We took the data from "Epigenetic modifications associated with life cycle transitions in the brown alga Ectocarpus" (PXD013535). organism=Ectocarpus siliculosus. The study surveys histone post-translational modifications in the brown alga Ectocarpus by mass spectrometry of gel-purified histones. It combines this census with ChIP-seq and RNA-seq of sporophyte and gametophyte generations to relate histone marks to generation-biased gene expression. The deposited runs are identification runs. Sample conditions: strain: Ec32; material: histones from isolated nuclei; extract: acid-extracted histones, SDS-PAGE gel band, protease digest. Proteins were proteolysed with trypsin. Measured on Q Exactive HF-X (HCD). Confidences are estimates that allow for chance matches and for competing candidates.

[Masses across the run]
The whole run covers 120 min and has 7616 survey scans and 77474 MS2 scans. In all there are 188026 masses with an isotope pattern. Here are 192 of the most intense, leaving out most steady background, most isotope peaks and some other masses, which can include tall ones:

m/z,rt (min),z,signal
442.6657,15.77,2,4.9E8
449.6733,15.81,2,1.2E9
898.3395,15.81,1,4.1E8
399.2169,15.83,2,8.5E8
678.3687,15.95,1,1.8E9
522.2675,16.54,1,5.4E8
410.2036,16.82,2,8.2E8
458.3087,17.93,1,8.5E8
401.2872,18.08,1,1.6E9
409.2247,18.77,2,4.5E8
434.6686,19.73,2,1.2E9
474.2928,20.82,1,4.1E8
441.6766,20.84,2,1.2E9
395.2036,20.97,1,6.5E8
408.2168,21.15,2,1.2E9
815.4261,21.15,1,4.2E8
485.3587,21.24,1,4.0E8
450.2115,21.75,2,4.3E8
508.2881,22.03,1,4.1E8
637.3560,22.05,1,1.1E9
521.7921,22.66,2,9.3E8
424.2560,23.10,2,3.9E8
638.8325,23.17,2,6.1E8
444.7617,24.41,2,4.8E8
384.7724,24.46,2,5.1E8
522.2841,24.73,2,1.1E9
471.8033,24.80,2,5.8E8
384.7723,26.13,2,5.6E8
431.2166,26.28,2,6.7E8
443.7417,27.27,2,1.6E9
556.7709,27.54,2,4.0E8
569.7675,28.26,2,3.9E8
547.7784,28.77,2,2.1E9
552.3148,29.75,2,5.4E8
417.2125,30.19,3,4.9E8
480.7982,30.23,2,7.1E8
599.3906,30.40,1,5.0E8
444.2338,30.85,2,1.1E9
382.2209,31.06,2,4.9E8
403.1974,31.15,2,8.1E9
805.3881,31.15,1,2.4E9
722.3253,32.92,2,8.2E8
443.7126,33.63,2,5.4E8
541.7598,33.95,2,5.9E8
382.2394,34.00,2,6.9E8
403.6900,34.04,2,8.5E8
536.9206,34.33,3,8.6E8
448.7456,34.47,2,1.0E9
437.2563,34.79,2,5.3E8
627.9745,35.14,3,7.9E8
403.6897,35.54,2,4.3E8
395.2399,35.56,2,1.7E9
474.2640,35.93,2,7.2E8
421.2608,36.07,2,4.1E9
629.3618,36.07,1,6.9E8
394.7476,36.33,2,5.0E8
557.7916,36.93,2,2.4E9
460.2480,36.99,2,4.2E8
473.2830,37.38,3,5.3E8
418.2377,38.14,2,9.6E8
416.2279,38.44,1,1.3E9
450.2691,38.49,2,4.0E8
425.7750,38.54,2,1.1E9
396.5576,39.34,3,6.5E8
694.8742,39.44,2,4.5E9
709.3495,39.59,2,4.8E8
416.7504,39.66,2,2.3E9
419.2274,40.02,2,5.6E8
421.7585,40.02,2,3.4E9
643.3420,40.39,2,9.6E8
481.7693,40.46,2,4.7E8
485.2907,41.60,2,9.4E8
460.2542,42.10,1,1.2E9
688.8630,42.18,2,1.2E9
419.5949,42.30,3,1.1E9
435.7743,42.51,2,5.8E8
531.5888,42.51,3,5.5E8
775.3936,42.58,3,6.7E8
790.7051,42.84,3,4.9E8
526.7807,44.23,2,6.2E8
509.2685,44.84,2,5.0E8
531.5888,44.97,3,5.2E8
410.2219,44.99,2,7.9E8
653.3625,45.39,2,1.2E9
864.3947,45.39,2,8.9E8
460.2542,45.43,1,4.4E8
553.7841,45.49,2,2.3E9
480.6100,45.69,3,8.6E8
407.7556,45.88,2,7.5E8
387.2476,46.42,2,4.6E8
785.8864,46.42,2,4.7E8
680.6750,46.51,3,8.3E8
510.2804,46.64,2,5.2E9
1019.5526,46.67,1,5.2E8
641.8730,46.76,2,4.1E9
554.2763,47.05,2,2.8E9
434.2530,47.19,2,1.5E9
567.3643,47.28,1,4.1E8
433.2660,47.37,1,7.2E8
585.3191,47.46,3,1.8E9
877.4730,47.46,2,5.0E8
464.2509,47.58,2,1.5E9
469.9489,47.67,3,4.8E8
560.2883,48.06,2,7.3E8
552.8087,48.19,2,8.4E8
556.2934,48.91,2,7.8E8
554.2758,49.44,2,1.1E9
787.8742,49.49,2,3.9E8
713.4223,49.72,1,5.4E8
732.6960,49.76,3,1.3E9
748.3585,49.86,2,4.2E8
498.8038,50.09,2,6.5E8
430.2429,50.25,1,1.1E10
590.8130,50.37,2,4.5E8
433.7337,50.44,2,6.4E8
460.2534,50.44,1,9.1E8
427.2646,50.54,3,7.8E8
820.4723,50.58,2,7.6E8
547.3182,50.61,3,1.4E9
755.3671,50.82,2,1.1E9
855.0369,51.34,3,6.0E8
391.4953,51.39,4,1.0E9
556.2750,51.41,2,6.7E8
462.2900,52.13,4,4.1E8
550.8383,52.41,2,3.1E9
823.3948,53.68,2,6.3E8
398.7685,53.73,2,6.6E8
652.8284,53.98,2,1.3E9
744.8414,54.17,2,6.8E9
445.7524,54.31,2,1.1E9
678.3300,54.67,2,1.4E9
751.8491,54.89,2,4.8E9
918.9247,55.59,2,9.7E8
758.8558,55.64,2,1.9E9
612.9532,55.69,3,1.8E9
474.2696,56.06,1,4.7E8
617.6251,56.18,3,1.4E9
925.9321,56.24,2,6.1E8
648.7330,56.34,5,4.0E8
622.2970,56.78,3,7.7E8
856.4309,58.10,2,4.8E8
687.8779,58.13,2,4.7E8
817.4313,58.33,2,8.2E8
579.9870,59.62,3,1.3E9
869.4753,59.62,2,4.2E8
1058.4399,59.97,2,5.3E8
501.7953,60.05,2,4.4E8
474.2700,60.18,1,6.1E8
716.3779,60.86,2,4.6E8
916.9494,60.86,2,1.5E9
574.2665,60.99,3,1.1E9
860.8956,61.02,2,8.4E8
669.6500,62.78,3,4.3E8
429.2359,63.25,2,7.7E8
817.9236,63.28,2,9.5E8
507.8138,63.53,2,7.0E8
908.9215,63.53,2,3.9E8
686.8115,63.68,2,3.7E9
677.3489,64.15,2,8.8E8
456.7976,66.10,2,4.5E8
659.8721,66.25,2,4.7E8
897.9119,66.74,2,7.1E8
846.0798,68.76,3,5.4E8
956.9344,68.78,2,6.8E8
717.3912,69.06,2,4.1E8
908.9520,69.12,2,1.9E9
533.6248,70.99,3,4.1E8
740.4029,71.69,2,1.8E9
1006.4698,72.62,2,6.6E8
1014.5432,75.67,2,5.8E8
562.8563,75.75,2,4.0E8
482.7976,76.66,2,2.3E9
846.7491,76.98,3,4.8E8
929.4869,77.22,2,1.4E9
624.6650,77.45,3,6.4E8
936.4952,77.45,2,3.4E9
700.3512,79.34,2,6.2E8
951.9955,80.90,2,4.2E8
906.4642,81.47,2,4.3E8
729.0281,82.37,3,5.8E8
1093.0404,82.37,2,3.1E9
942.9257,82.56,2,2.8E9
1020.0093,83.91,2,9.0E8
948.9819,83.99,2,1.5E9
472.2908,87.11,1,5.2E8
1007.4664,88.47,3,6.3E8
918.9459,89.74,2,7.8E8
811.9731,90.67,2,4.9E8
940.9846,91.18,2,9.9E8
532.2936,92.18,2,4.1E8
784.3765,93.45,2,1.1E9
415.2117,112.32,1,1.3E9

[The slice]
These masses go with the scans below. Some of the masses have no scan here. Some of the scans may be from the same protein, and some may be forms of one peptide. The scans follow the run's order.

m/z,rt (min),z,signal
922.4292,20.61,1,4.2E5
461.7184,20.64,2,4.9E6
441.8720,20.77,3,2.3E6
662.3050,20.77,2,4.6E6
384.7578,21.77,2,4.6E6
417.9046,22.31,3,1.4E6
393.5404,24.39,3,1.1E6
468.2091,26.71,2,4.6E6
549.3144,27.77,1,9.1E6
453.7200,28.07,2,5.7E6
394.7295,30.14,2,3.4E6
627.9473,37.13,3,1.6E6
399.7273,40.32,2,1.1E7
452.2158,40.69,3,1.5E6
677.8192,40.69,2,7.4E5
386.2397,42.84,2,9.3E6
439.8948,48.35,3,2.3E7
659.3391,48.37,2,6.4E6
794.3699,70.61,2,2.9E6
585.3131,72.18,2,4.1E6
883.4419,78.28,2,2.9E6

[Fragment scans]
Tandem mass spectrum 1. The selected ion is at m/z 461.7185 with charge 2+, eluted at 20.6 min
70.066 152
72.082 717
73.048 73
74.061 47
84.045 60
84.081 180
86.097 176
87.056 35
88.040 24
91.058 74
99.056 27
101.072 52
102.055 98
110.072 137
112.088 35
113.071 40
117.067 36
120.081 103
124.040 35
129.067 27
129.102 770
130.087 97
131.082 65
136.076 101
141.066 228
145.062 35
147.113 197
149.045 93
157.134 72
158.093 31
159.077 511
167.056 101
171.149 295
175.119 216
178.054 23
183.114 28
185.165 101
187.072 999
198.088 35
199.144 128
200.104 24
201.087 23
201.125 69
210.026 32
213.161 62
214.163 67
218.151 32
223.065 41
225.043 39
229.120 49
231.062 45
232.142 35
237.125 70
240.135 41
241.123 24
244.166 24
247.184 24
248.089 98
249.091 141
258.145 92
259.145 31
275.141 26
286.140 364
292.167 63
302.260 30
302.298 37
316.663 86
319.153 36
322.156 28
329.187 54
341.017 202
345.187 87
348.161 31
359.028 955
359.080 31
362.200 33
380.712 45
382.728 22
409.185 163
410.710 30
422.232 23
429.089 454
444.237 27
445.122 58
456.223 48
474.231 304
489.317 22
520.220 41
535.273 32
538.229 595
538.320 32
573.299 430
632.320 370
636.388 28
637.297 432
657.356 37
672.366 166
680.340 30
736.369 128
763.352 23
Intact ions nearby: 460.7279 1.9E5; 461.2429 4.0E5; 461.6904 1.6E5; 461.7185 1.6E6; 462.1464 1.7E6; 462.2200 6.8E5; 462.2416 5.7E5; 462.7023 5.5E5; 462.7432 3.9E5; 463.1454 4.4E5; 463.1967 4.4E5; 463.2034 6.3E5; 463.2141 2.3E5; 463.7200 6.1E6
Match: GEVVESM(+15.99)R (prob. 99%)
Assigned peaks: [(175.119, "y1"), (322.156, "y2"), (409.185, "y3"), (538.229, "y4"), (637.297, "y5"), (319.153, "y5++"), (736.369, "y6"), (187.072, "b2"), (286.140, "b3"), (158.093, "y1-NH3"), (345.187, "y3-CH4SO"), (474.231, "y4-CH4SO"), (520.220, "y4-H2O"), (573.299, "y5-CH4SO"), (672.366, "y6-CH4SO"), (159.077, "a2"), (258.145, "a3"), (72.082, "immonium V"), (84.045, "immonium E-H2O"), (102.055, "immonium E"), (112.088, "immonium R-NH3")]

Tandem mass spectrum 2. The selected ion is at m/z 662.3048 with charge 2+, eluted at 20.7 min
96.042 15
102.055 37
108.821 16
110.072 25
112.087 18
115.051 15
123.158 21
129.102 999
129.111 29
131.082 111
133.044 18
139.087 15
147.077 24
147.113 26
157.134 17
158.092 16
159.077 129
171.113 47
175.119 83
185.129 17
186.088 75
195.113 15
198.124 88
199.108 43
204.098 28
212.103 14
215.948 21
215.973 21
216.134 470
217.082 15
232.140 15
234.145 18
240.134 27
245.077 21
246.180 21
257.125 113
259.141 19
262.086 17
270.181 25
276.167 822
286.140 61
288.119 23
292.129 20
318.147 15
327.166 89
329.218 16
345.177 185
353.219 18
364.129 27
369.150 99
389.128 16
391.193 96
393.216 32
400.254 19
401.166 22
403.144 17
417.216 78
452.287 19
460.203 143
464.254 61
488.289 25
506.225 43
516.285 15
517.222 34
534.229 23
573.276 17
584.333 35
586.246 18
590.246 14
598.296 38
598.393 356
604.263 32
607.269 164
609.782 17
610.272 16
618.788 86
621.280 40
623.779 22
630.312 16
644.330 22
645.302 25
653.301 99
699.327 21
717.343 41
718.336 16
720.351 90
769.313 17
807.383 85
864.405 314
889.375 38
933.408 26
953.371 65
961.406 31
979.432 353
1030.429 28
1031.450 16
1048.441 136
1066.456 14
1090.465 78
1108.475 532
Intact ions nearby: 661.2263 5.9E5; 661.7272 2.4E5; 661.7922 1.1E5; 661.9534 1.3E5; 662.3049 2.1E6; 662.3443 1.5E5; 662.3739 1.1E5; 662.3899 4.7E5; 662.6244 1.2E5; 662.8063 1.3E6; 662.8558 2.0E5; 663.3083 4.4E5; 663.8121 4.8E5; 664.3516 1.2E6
Match: SKEDGSITDDTR (prob. 99%)
Assigned peaks: [(175.119, "y1"), (276.167, "y2"), (391.193, "y3"), (506.225, "y4"), (607.269, "y5"), (720.351, "y6"), (807.383, "y7"), (864.405, "y8"), (979.432, "y9"), (1108.475, "y10"), (618.788, "y11++"), (216.134, "b2"), (345.177, "b3"), (460.203, "b4"), (517.222, "b5"), (604.263, "b6"), (717.343, "b7"), (933.408, "b9"), (1048.441, "b10"), (158.092, "y1-NH3"), (259.141, "y2-NH3"), (590.246, "y5-NH3"), (1090.465, "y10-H2O"), (609.782, "y11-H2O++"), (610.272, "y11-NH3++"), (198.124, "b2-H2O"), (199.108, "b2-NH3"), (327.166, "b3-H2O"), (586.246, "b6-H2O"), (699.327, "b7-H2O"), (1030.429, "b10-H2O"), (653.301, "precursor-H2O++"), (217.082, "int TD"), (245.077, "int ED"), (389.128, "int EDGS"), (102.055, "immonium E"), (112.087, "immonium R-NH3")]

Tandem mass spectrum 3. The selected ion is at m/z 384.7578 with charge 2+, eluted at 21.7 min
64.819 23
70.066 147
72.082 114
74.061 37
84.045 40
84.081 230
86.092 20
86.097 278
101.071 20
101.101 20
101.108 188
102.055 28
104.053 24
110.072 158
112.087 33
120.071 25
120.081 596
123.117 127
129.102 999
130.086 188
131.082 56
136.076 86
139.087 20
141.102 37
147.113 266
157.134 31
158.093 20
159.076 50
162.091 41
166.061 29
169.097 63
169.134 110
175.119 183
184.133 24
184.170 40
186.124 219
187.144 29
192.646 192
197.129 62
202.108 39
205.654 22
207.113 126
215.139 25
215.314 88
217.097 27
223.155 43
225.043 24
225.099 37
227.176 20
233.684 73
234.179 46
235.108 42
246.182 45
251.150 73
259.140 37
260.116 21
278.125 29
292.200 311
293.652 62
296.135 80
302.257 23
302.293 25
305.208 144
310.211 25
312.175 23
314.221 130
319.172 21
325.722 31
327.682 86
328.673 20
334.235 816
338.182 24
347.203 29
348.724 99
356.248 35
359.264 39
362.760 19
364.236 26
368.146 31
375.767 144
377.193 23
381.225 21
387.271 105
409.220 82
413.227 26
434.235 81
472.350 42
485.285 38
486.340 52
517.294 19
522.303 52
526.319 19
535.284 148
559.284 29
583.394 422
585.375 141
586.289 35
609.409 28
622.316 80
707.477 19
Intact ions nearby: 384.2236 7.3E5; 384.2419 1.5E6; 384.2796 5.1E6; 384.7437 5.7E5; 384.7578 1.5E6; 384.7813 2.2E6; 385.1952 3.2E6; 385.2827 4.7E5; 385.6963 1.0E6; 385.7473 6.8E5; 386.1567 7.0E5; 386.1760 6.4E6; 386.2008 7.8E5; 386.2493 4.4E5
Match: GKPVLVR (prob. 80%); alternatively something else (prob. 20%)
Assigned peaks: [(175.119, "y1"), (387.271, "y3"), (486.340, "y4"), (583.394, "y5"), (292.200, "y5++"), (356.248, "y6++"), (186.124, "b2"), (158.093, "y1-NH3"), (169.097, "b2-NH3"), (364.236, "b4-H2O"), (310.211, "int PVL"), (70.066, "immonium P"), (72.082, "immonium V"), (84.081, "immonium K-NH3"), (86.097, "immonium L/I"), (101.108, "immonium K"), (112.087, "immonium R-NH3")]
Another precursor seems to contribute: ASHILVK, charge 2, m/z 384.24; its peaks: y1 147.113, b2 159.076, y2 246.182, b3 296.135, y3 359.264, b4 409.220, y4 472.350, b5 522.303, y5 609.409

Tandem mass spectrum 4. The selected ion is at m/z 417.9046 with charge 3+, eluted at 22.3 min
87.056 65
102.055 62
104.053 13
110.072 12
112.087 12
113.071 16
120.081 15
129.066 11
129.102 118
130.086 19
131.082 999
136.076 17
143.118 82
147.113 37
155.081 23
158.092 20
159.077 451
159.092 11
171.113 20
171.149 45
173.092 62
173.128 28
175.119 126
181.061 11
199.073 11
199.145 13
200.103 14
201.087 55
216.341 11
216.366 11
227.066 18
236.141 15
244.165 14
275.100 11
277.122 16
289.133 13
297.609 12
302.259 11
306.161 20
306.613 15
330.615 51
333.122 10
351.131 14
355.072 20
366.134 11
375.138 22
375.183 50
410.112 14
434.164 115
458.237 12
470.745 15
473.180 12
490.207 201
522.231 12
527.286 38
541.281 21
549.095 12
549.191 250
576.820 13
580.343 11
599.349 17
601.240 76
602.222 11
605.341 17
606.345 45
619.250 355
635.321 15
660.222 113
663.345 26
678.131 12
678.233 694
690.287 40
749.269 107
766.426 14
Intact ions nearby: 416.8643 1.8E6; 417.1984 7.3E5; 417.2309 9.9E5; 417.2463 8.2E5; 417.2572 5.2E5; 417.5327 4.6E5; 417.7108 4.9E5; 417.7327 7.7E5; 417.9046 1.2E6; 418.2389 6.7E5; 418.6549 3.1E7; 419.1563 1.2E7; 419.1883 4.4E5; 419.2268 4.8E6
Match: VVLC(+71.04)THAGRPK (prob. 40%); alternatively something else (prob. 60%)
Assigned peaks: [(147.113, "y1"), (244.165, "y2"), (470.745, "y8++"), (527.286, "y9++"), (576.820, "y10++"), (199.145, "b2"), (129.102, "y1-H2O"), (130.086, "y1-NH3"), (171.149, "a2"), (110.072, "immonium H"), (112.087, "immonium R-NH3")]

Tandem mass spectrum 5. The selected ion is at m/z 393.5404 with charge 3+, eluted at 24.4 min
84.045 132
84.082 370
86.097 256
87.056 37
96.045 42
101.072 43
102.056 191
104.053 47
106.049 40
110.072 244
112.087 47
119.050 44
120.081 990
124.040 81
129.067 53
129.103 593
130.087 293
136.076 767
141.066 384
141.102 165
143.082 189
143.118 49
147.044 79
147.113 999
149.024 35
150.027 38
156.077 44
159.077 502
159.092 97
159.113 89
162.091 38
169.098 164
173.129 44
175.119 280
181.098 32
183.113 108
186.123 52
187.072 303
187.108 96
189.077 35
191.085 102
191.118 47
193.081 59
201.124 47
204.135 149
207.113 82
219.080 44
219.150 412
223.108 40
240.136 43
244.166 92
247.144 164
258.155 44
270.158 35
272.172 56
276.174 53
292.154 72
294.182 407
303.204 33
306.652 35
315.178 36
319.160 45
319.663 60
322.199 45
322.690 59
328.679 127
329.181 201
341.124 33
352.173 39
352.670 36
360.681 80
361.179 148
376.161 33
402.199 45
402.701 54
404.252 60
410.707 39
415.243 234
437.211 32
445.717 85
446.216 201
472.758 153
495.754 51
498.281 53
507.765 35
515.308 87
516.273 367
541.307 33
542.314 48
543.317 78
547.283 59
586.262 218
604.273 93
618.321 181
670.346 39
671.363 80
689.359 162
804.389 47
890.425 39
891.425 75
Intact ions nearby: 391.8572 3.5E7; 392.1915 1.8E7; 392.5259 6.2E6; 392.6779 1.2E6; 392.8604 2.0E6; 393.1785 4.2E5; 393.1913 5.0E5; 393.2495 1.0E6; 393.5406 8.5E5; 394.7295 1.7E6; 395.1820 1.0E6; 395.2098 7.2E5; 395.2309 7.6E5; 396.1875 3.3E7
Match: FSDWKPSRR (prob. 90%)
Assigned peaks: [(175.119, "y1"), (515.308, "y4"), (258.155, "y4++"), (322.199, "y5++"), (415.243, "y6++"), (472.758, "y7++"), (516.273, "y8++"), (498.281, "y4-NH3"), (507.765, "y8-NH3++"), (207.113, "a2"), (84.082, "immonium K-NH3"), (112.087, "immonium R-NH3"), (120.081, "immonium F"), (159.092, "immonium W")]

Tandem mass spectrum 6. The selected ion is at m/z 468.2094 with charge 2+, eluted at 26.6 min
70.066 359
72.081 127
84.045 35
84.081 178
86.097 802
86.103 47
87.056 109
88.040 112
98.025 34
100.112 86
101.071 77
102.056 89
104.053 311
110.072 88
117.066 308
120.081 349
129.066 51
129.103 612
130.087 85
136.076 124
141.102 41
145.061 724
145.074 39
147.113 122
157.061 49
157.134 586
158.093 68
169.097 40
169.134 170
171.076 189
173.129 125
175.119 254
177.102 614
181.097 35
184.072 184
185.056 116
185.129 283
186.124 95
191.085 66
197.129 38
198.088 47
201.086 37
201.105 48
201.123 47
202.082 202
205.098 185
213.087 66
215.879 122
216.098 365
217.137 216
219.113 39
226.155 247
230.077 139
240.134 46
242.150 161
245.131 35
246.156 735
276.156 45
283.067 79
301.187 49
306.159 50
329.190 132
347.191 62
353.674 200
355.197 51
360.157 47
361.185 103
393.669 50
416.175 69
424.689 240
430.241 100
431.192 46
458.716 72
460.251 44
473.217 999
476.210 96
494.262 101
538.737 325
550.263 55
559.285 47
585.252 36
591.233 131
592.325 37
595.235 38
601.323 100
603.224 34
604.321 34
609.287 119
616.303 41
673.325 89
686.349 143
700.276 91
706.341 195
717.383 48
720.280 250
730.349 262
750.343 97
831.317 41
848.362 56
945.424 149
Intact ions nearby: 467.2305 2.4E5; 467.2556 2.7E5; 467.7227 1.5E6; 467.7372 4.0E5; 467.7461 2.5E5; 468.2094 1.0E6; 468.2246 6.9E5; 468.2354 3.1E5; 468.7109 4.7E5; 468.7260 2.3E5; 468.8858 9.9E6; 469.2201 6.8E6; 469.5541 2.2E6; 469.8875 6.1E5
Match: NDPDFAEK (prob. 90%)
Assigned peaks: [(147.113, "y1"), (276.156, "y2"), (347.191, "y3"), (494.262, "y4"), (609.287, "y5"), (706.341, "y6"), (353.674, "y6++"), (230.077, "b2"), (129.103, "y1-H2O"), (130.087, "y1-NH3"), (87.056, "a1"), (202.082, "a2"), (70.066, "immonium P"), (84.045, "immonium E-H2O"), (84.081, "immonium K-NH3"), (88.040, "immonium D"), (102.056, "immonium E"), (120.081, "immonium F")]
Another precursor seems to contribute: SGAIMPKEDDDAR, charge 3, m/z 468.89; its peaks: b2 145.061, y1 175.119, b3 216.098, y2 246.156, y3 361.185, y4 476.210, y5 591.233, y6 720.280, y8 945.424

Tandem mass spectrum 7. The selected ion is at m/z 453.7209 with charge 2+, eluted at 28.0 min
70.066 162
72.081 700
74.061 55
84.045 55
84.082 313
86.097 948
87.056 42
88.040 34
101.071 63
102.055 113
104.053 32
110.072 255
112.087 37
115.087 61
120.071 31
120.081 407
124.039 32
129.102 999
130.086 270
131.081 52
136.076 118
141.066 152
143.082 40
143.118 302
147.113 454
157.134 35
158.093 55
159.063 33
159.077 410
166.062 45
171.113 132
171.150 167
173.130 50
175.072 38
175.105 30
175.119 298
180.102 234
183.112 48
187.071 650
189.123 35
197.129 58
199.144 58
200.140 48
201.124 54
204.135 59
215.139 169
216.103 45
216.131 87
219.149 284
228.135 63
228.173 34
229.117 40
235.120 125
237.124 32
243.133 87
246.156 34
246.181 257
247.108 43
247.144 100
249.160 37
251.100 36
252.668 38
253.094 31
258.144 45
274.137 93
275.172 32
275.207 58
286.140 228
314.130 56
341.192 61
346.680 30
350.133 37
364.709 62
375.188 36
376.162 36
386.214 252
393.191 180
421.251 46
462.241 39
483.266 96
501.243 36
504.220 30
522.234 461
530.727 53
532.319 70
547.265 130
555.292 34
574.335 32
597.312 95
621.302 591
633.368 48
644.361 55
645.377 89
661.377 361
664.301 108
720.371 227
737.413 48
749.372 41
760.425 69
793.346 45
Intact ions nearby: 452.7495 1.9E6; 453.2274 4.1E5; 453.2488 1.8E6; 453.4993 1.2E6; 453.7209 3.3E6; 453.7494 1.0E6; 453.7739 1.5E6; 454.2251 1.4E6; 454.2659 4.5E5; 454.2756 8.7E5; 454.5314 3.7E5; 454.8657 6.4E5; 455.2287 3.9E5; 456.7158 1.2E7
Compared with scan 1, this peptide measures about 16.00 Da lighter. Shared peaks include scan 1's b2, b3 and y1. Shifted by that mass: that scan's y3 to 393.191, y4 to 522.234, y5 to 621.302, y6 to 720.371.
Match: GEVVESMR (prob. 98%)
Assigned peaks: [(175.119, "y1"), (393.191, "y3"), (522.234, "y4"), (621.302, "y5"), (720.371, "y6"), (187.071, "b2"), (286.140, "b3"), (158.093, "y1-NH3"), (376.162, "y3-NH3"), (504.220, "y4-H2O"), (159.077, "a2"), (258.144, "a3"), (72.081, "immonium V"), (84.045, "immonium E-H2O"), (102.055, "immonium E"), (104.053, "immonium M"), (112.087, "immonium R-NH3")]

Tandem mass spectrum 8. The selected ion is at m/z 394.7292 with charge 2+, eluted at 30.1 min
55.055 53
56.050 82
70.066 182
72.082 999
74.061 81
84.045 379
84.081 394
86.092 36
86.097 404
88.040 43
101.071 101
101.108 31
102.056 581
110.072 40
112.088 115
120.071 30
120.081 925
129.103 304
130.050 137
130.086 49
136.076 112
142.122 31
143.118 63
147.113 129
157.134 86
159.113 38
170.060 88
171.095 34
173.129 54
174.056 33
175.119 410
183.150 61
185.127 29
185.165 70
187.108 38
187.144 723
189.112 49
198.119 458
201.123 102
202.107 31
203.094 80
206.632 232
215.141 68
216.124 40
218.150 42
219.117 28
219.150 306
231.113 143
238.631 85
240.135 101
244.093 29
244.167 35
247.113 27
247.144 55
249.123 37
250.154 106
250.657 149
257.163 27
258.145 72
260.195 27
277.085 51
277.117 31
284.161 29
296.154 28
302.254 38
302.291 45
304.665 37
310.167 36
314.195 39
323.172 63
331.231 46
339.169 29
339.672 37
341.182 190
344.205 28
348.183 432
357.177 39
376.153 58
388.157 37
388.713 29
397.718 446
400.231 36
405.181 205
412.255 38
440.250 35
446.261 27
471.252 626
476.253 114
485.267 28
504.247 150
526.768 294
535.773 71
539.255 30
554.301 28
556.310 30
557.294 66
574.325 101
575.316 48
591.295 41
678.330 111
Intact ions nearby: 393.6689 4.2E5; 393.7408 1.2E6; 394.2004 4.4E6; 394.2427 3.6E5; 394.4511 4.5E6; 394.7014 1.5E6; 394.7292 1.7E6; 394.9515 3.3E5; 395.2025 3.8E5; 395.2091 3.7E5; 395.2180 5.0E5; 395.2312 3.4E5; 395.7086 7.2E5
Match: TIQDLAK (prob. 90%)
Assigned peaks: [(147.113, "y1"), (218.150, "y2"), (331.231, "y3"), (446.261, "y4"), (574.325, "y5"), (344.205, "y6++"), (215.141, "b2"), (129.103, "y1-H2O"), (130.086, "y1-NH3"), (201.123, "y2-NH3"), (556.310, "y5-H2O"), (557.294, "y5-NH3"), (74.061, "a1"), (187.144, "a2"), (84.045, "immonium Q-NH3"), (84.081, "immonium K-NH3"), (86.097, "immonium L/I"), (88.040, "immonium D"), (101.071, "immonium Q"), (101.108, "immonium K")]

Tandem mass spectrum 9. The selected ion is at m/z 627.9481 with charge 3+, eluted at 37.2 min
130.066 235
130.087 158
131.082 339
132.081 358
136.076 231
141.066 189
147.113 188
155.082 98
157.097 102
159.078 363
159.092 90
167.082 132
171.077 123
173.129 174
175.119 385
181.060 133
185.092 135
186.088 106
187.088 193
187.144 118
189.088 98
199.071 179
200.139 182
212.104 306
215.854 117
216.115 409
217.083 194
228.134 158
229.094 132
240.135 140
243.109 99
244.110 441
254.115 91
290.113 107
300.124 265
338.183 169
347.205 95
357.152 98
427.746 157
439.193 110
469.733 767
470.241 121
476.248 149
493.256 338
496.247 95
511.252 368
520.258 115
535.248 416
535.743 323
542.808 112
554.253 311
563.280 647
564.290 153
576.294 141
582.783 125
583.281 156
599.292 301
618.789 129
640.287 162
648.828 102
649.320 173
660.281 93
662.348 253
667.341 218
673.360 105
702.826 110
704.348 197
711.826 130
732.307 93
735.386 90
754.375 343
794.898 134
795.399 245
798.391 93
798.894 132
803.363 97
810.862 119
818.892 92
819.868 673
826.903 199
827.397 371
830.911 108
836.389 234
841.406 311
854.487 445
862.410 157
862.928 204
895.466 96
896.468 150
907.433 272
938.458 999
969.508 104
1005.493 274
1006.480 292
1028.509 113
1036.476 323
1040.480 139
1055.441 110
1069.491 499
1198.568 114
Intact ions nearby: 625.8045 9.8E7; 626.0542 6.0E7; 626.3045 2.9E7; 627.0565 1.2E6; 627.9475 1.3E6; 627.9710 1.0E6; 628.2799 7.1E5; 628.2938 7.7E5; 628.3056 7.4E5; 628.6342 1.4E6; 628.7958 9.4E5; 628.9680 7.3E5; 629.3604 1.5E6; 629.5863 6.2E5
Match: GWSEEEKEAC(+71.04)VSETAR (prob. 90%)
Assigned peaks: [(175.119, "y1"), (347.205, "y3"), (476.248, "y4"), (563.280, "y5"), (662.348, "y6"), (836.389, "y7"), (907.433, "y8"), (1036.476, "y9"), (582.783, "y10++"), (711.826, "y12++"), (819.868, "y14++"), (244.110, "b2"), (660.281, "b11++"), (702.826, "y12-H2O++"), (810.862, "y14-H2O++"), (216.115, "a2"), (159.092, "immonium W"), (583.281, "y10++ 13C")]

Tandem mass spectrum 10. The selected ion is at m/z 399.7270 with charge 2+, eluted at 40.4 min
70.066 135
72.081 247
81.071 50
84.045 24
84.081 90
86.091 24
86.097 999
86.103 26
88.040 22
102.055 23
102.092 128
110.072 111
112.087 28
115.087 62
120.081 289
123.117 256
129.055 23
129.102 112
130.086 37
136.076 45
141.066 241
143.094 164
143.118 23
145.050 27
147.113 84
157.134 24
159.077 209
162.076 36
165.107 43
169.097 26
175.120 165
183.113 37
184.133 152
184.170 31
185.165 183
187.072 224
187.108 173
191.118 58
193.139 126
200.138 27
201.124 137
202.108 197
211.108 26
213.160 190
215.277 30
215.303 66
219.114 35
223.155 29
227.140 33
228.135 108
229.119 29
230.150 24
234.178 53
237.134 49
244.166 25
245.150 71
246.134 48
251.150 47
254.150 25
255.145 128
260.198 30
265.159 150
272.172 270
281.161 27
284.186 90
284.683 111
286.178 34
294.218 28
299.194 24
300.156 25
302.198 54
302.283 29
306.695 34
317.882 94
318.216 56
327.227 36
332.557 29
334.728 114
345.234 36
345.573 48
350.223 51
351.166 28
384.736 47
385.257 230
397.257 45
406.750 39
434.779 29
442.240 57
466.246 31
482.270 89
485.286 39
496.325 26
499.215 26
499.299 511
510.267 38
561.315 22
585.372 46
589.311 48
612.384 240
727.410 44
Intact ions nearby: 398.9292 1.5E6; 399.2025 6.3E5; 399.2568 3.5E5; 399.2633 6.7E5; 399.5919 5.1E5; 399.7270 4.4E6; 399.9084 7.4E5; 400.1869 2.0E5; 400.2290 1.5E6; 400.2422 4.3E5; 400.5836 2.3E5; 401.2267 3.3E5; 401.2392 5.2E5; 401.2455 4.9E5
Match: ADLNLPR (prob. 99%)
Assigned peaks: [(175.120, "y1"), (272.172, "y2"), (385.257, "y3"), (499.299, "y4"), (612.384, "y5"), (306.695, "y5++"), (727.410, "y6"), (187.072, "b2"), (300.156, "b3"), (255.145, "y2-NH3"), (482.270, "y4-NH3"), (159.077, "a2"), (70.066, "immonium P"), (86.097, "immonium L/I"), (88.040, "immonium D"), (112.087, "immonium R-NH3")]
Another precursor seems to contribute: VRDAFLVHLK, charge 3, m/z 399.91; its peaks: y1 147.113, y2 260.198, y3 397.257, b4 442.240, y4 496.325, b5 589.311

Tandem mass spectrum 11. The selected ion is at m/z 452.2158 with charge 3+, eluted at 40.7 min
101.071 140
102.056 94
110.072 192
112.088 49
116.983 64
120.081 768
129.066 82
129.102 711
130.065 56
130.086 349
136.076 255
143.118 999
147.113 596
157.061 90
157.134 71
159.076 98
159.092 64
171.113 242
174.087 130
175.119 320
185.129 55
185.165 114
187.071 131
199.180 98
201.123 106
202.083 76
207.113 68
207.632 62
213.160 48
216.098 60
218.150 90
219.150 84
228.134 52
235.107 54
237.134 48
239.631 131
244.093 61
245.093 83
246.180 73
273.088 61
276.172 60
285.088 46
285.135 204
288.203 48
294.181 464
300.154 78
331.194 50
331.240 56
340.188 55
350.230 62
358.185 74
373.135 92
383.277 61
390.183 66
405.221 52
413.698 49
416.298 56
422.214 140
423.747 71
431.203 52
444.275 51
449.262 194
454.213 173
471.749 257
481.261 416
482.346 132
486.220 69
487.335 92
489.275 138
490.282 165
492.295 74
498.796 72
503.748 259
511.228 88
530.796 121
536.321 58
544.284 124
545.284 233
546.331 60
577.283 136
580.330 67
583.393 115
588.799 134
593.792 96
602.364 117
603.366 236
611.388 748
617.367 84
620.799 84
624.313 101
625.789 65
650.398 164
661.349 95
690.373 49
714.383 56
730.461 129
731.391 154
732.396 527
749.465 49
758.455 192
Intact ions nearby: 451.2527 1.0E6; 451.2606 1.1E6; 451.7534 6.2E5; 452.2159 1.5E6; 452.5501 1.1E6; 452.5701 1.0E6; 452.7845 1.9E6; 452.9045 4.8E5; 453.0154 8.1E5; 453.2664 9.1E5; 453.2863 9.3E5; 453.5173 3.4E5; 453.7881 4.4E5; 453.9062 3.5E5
Match: NSFVQWDM(+15.99)RR (prob. 90%)
Assigned peaks: [(175.119, "y1"), (239.631, "y3++"), (390.183, "y5++"), (454.213, "y6++"), (503.748, "y7++"), (577.283, "y8++"), (620.799, "y9++"), (202.083, "b2"), (207.632, "y3-CH4SO++"), (358.185, "y5-CH4SO++"), (422.214, "y6-CH4SO++"), (471.749, "y7-CH4SO++"), (545.284, "y8-CH4SO++"), (588.799, "y9-CH4SO++"), (174.087, "a2"), (101.071, "immonium Q"), (112.088, "immonium R-NH3"), (120.081, "immonium F"), (159.092, "immonium W")]
Another precursor seems to contribute: RLIVEFK, charge 2, m/z 452.78; its peaks: y1 147.113, y2 294.181, b3 383.277, b4 482.346, b5 611.388, b6 758.455

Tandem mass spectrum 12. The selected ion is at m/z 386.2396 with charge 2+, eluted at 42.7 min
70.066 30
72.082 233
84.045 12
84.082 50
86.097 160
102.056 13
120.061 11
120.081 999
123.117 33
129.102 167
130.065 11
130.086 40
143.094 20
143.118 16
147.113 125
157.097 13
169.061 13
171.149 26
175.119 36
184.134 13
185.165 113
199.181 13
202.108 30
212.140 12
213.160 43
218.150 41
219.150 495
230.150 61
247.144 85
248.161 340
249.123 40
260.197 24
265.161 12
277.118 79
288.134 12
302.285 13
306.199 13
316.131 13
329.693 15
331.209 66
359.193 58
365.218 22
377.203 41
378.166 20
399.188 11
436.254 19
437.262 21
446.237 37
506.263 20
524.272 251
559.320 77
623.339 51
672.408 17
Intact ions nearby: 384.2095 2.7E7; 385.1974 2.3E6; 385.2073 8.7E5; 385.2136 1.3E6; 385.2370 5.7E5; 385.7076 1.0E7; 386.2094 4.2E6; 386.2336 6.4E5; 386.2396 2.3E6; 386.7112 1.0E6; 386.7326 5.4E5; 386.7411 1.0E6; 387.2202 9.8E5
Match: VLLDGVR (prob. 85%); alternatively something else (prob. 15%)
Assigned peaks: [(175.119, "y1"), (331.209, "y3"), (446.237, "y4"), (559.320, "y5"), (672.408, "y6"), (213.160, "b2"), (185.165, "a2"), (72.082, "immonium V"), (86.097, "immonium L/I")]

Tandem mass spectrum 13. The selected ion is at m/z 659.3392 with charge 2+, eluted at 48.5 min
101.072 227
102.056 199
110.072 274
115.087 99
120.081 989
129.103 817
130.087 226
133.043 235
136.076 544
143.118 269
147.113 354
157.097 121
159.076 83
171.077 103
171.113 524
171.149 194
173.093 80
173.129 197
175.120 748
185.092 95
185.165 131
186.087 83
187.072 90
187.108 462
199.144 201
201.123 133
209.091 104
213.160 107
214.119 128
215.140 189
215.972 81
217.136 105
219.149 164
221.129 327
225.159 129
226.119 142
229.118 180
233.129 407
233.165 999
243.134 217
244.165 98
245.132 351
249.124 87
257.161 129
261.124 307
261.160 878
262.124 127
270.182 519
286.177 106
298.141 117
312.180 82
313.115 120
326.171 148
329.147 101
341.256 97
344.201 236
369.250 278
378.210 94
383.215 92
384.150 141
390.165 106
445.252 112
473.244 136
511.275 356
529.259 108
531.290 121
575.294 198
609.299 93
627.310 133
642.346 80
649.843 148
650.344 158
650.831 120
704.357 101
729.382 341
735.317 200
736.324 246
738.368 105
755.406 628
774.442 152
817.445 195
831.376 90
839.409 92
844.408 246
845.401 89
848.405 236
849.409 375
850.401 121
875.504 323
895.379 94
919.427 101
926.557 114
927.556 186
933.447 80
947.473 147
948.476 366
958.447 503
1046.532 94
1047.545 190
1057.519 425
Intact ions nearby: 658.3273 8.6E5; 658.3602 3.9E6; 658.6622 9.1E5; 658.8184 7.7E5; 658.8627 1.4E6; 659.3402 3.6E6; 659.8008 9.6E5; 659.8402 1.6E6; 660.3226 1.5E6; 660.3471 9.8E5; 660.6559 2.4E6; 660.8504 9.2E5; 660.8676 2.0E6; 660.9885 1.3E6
Match: IFVNDAFGAAHR (prob. 99%)
Assigned peaks: [(175.120, "y1"), (312.180, "y2"), (383.215, "y3"), (511.275, "y5"), (729.382, "y7"), (844.408, "y8"), (958.447, "y9"), (1057.519, "y10"), (529.259, "y10++"), (261.160, "b2"), (233.165, "a2"), (650.831, "precursor-NH3++"), (329.147, "int VND"), (110.072, "immonium H"), (120.081, "immonium F")]

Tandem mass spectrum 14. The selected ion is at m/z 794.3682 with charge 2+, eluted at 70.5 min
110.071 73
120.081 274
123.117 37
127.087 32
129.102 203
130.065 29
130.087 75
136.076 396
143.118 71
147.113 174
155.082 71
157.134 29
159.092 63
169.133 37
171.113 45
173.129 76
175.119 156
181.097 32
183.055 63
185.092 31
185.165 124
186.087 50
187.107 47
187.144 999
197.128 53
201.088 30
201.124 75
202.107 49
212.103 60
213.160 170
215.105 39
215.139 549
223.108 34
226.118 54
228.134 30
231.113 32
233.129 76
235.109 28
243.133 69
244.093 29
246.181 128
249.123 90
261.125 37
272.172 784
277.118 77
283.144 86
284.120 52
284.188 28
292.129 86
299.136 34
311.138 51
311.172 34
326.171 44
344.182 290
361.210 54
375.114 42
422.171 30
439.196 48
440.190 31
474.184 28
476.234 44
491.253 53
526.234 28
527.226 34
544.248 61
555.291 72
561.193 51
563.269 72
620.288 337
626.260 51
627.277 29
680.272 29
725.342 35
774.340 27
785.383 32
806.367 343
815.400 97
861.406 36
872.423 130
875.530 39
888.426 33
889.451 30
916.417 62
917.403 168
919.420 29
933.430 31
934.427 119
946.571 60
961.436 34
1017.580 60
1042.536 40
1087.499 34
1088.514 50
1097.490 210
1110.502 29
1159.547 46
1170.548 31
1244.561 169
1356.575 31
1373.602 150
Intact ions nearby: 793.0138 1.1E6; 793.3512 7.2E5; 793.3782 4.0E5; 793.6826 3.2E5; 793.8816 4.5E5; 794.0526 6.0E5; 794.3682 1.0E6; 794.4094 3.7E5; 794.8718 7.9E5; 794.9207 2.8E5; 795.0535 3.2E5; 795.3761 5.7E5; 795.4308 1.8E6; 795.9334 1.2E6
Match: TLEFYQWGSDDVK (prob. 99%)
Assigned peaks: [(147.113, "y1"), (246.181, "y2"), (361.210, "y3"), (476.234, "y4"), (563.269, "y5"), (620.288, "y6"), (806.367, "y7"), (934.427, "y8"), (1097.490, "y9"), (1244.561, "y10"), (1373.602, "y11"), (215.139, "b2"), (344.182, "b3"), (491.253, "b4"), (129.102, "y1-H2O"), (130.087, "y1-NH3"), (916.417, "y8-H2O"), (917.403, "y8-NH3"), (1356.575, "y11-NH3"), (197.128, "b2-H2O"), (326.171, "b3-H2O"), (187.144, "a2"), (187.107, "int DV-CO"), (215.105, "int DV"), (243.133, "int LE"), (249.123, "int EF-CO"), (277.118, "int EF"), (283.144, "int FY-CO"), (292.129, "int YQ"), (311.138, "int FY"), (375.114, "int GSDD"), (439.196, "int FYQ"), (120.081, "immonium F"), (136.076, "immonium Y"), (159.092, "immonium W")]

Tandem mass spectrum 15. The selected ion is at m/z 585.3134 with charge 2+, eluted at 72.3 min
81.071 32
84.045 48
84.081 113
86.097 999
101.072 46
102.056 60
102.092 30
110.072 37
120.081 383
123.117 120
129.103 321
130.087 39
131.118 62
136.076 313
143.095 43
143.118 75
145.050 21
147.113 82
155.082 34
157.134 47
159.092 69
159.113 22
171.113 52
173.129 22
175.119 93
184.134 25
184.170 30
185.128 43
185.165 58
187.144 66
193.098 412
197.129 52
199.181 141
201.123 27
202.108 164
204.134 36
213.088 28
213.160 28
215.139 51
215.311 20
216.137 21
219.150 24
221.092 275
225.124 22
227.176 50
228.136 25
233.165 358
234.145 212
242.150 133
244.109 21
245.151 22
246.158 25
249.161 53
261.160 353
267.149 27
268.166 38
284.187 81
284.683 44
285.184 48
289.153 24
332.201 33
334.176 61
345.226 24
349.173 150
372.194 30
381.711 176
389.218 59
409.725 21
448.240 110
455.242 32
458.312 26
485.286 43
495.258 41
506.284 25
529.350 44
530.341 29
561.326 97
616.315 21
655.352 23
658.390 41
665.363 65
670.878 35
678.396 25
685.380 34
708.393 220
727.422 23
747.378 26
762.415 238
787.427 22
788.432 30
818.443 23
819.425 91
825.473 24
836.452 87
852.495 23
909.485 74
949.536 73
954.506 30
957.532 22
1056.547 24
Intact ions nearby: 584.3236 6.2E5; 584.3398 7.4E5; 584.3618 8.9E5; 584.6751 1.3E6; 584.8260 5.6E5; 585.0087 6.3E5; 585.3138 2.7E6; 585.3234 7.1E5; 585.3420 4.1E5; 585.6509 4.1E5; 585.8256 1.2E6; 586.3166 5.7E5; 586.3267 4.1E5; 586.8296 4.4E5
Match: GYLQFLVDSK (prob. 99%)
Assigned peaks: [(147.113, "y1"), (234.145, "y2"), (349.173, "y3"), (448.240, "y4"), (561.326, "y5"), (708.393, "y6"), (836.452, "y7"), (949.536, "y8"), (221.092, "b2"), (334.176, "b3"), (129.103, "y1-H2O"), (130.087, "y1-NH3"), (216.137, "y2-H2O"), (818.443, "y7-H2O"), (819.425, "y7-NH3"), (409.725, "y7-H2O++"), (193.098, "a2"), (185.165, "int LV-CO"), (213.160, "int LV"), (233.165, "int FL-CO"), (242.150, "int LQ"), (261.160, "int FL"), (389.218, "int LQF"), (84.045, "immonium Q-NH3"), (84.081, "immonium K-NH3"), (86.097, "immonium L/I"), (101.072, "immonium Q"), (120.081, "immonium F"), (136.076, "immonium Y")]
Another precursor seems to contribute: LLGVKPDQLEEALVAR, charge 3, m/z 584.34; its peaks: y1 175.119, b2 227.176, y2 246.158, y3 345.226, y4 458.312, y5 529.350, y6 658.390, y7 787.427

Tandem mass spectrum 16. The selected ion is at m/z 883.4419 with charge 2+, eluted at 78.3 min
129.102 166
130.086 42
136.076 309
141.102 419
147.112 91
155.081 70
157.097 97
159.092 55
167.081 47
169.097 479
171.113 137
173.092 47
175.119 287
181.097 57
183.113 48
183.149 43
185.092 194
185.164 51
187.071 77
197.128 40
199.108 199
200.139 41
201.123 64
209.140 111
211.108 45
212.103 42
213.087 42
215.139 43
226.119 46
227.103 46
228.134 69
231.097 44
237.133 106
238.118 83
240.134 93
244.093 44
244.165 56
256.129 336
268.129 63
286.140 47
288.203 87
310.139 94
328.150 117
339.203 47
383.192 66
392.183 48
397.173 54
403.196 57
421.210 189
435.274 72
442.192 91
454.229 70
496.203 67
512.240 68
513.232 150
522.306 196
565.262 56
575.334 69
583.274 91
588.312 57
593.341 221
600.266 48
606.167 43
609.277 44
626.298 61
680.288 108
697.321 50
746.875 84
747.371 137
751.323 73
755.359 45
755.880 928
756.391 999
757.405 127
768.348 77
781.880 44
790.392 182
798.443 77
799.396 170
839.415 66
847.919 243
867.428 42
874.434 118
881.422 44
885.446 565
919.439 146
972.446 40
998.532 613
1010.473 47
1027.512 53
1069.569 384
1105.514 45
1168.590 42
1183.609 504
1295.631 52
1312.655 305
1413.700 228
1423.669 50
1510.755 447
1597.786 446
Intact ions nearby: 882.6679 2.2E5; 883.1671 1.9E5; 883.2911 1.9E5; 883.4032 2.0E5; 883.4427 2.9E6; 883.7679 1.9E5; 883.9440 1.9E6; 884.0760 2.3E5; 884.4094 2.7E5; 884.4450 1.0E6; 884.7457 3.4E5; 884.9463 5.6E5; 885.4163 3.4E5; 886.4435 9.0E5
Match: APSPTENALEYASFLR (prob. 99%)
Assigned peaks: [(175.119, "y1"), (288.203, "y2"), (435.274, "y3"), (522.306, "y4"), (593.341, "y5"), (885.446, "y7"), (998.532, "y8"), (1069.569, "y9"), (1183.609, "y10"), (1312.655, "y11"), (1413.700, "y12"), (1510.755, "y13"), (755.880, "y13++"), (1597.786, "y14"), (799.396, "y14++"), (847.919, "y15++"), (169.097, "b2"), (256.129, "b3"), (454.229, "b5"), (583.274, "b6"), (697.321, "b7"), (768.348, "b8"), (1010.473, "b10"), (575.334, "y5-H2O"), (867.428, "y7-H2O"), (1295.631, "y11-NH3"), (746.875, "y13-H2O++"), (747.371, "y13-NH3++"), (790.392, "y14-H2O++"), (839.415, "y15-NH3++"), (238.118, "b3-H2O"), (565.262, "b6-H2O"), (680.288, "b7-NH3"), (751.323, "b8-NH3"), (141.102, "a2"), (228.134, "a3"), (874.434, "precursor-H2O++"), (157.097, "int PS-CO"), (167.081, "int PS-H2O"), (171.113, "int PT-CO"), (181.097, "int PT-H2O"), (185.092, "int PS"), (199.108, "int PT"), (213.087, "int TE-H2O"), (231.097, "int TE"), (244.093, "int EN"), (268.129, "int SPT-H2O"), (286.140, "int SPT"), (310.139, "int PTE-H2O"), (328.150, "int PTE"), (383.192, "int PSPT"), (442.192, "int PTEN"), (513.232, "int PTENA"), (136.076, "immonium Y")]

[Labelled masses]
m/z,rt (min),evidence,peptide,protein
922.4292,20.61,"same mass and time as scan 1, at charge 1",GEVVESM(+15.99)R,Phosphoglycerate kinase (D8LRT8)
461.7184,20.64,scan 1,GEVVESM(+15.99)R,Phosphoglycerate kinase (D8LRT8)
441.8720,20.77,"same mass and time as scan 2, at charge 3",SKEDGSITDDTR,Phosphoglycerate kinase (D8LRT8)
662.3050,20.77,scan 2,SKEDGSITDDTR,Phosphoglycerate kinase (D8LRT8)
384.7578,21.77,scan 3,GKPVLVR (uncertain),"Phosphoglycerate kinase (D8LRT8), if the peptide is right"
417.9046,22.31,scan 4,VVLC(+71.04)THAGRPK (only a guess),"Phosphoglycerate kinase (D8LRT8), if the peptide is right"
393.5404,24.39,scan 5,FSDWKPSRR,HY1
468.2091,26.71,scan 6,NDPDFAEK,Phosphoglycerate kinase (D8LRT8)
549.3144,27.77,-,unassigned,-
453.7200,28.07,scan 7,GEVVESMR,Phosphoglycerate kinase (D8LRT8)
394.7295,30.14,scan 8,TIQDLAK,Phosphoglycerate kinase (D8LRT8)
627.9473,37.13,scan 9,GWSEEEKEAC(+71.04)VSETAR,HY1
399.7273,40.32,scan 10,ADLNLPR,Phosphoglycerate kinase (D8LRT8)
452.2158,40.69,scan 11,NSFVQWDM(+15.99)RR,HY1
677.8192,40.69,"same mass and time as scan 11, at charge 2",NSFVQWDM(+15.99)RR,HY1
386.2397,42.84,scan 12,VLLDGVR,HY1
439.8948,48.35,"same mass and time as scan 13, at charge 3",IFVNDAFGAAHR,Phosphoglycerate kinase (D8LRT8)
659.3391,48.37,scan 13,IFVNDAFGAAHR,Phosphoglycerate kinase (D8LRT8)
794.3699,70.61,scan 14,TLEFYQWGSDDVK,HY1
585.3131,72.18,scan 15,GYLQFLVDSK,HY1
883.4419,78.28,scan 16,APSPTENALEYASFLR,HY1

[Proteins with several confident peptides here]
- Scans 1, 2, 6, 7, 8, 10 and 13: 6 peptides of Phosphoglycerate kinase (Esi_0007_0171, D8LRT8). These scans cover residues 31-37, 50-68, 97-104, 156-163 and 170-181 of its 427 residues. Scans 3 and 4 may belong here too.
- Scans 5, 9, 11, 12, 14, 15 and 16: 7 peptides of Heme oxygenase 1 (HY1, D7FK52). These scans cover residues 104-113, 137-155, 210-225, 284-303 and 312-327 of its 427 residues.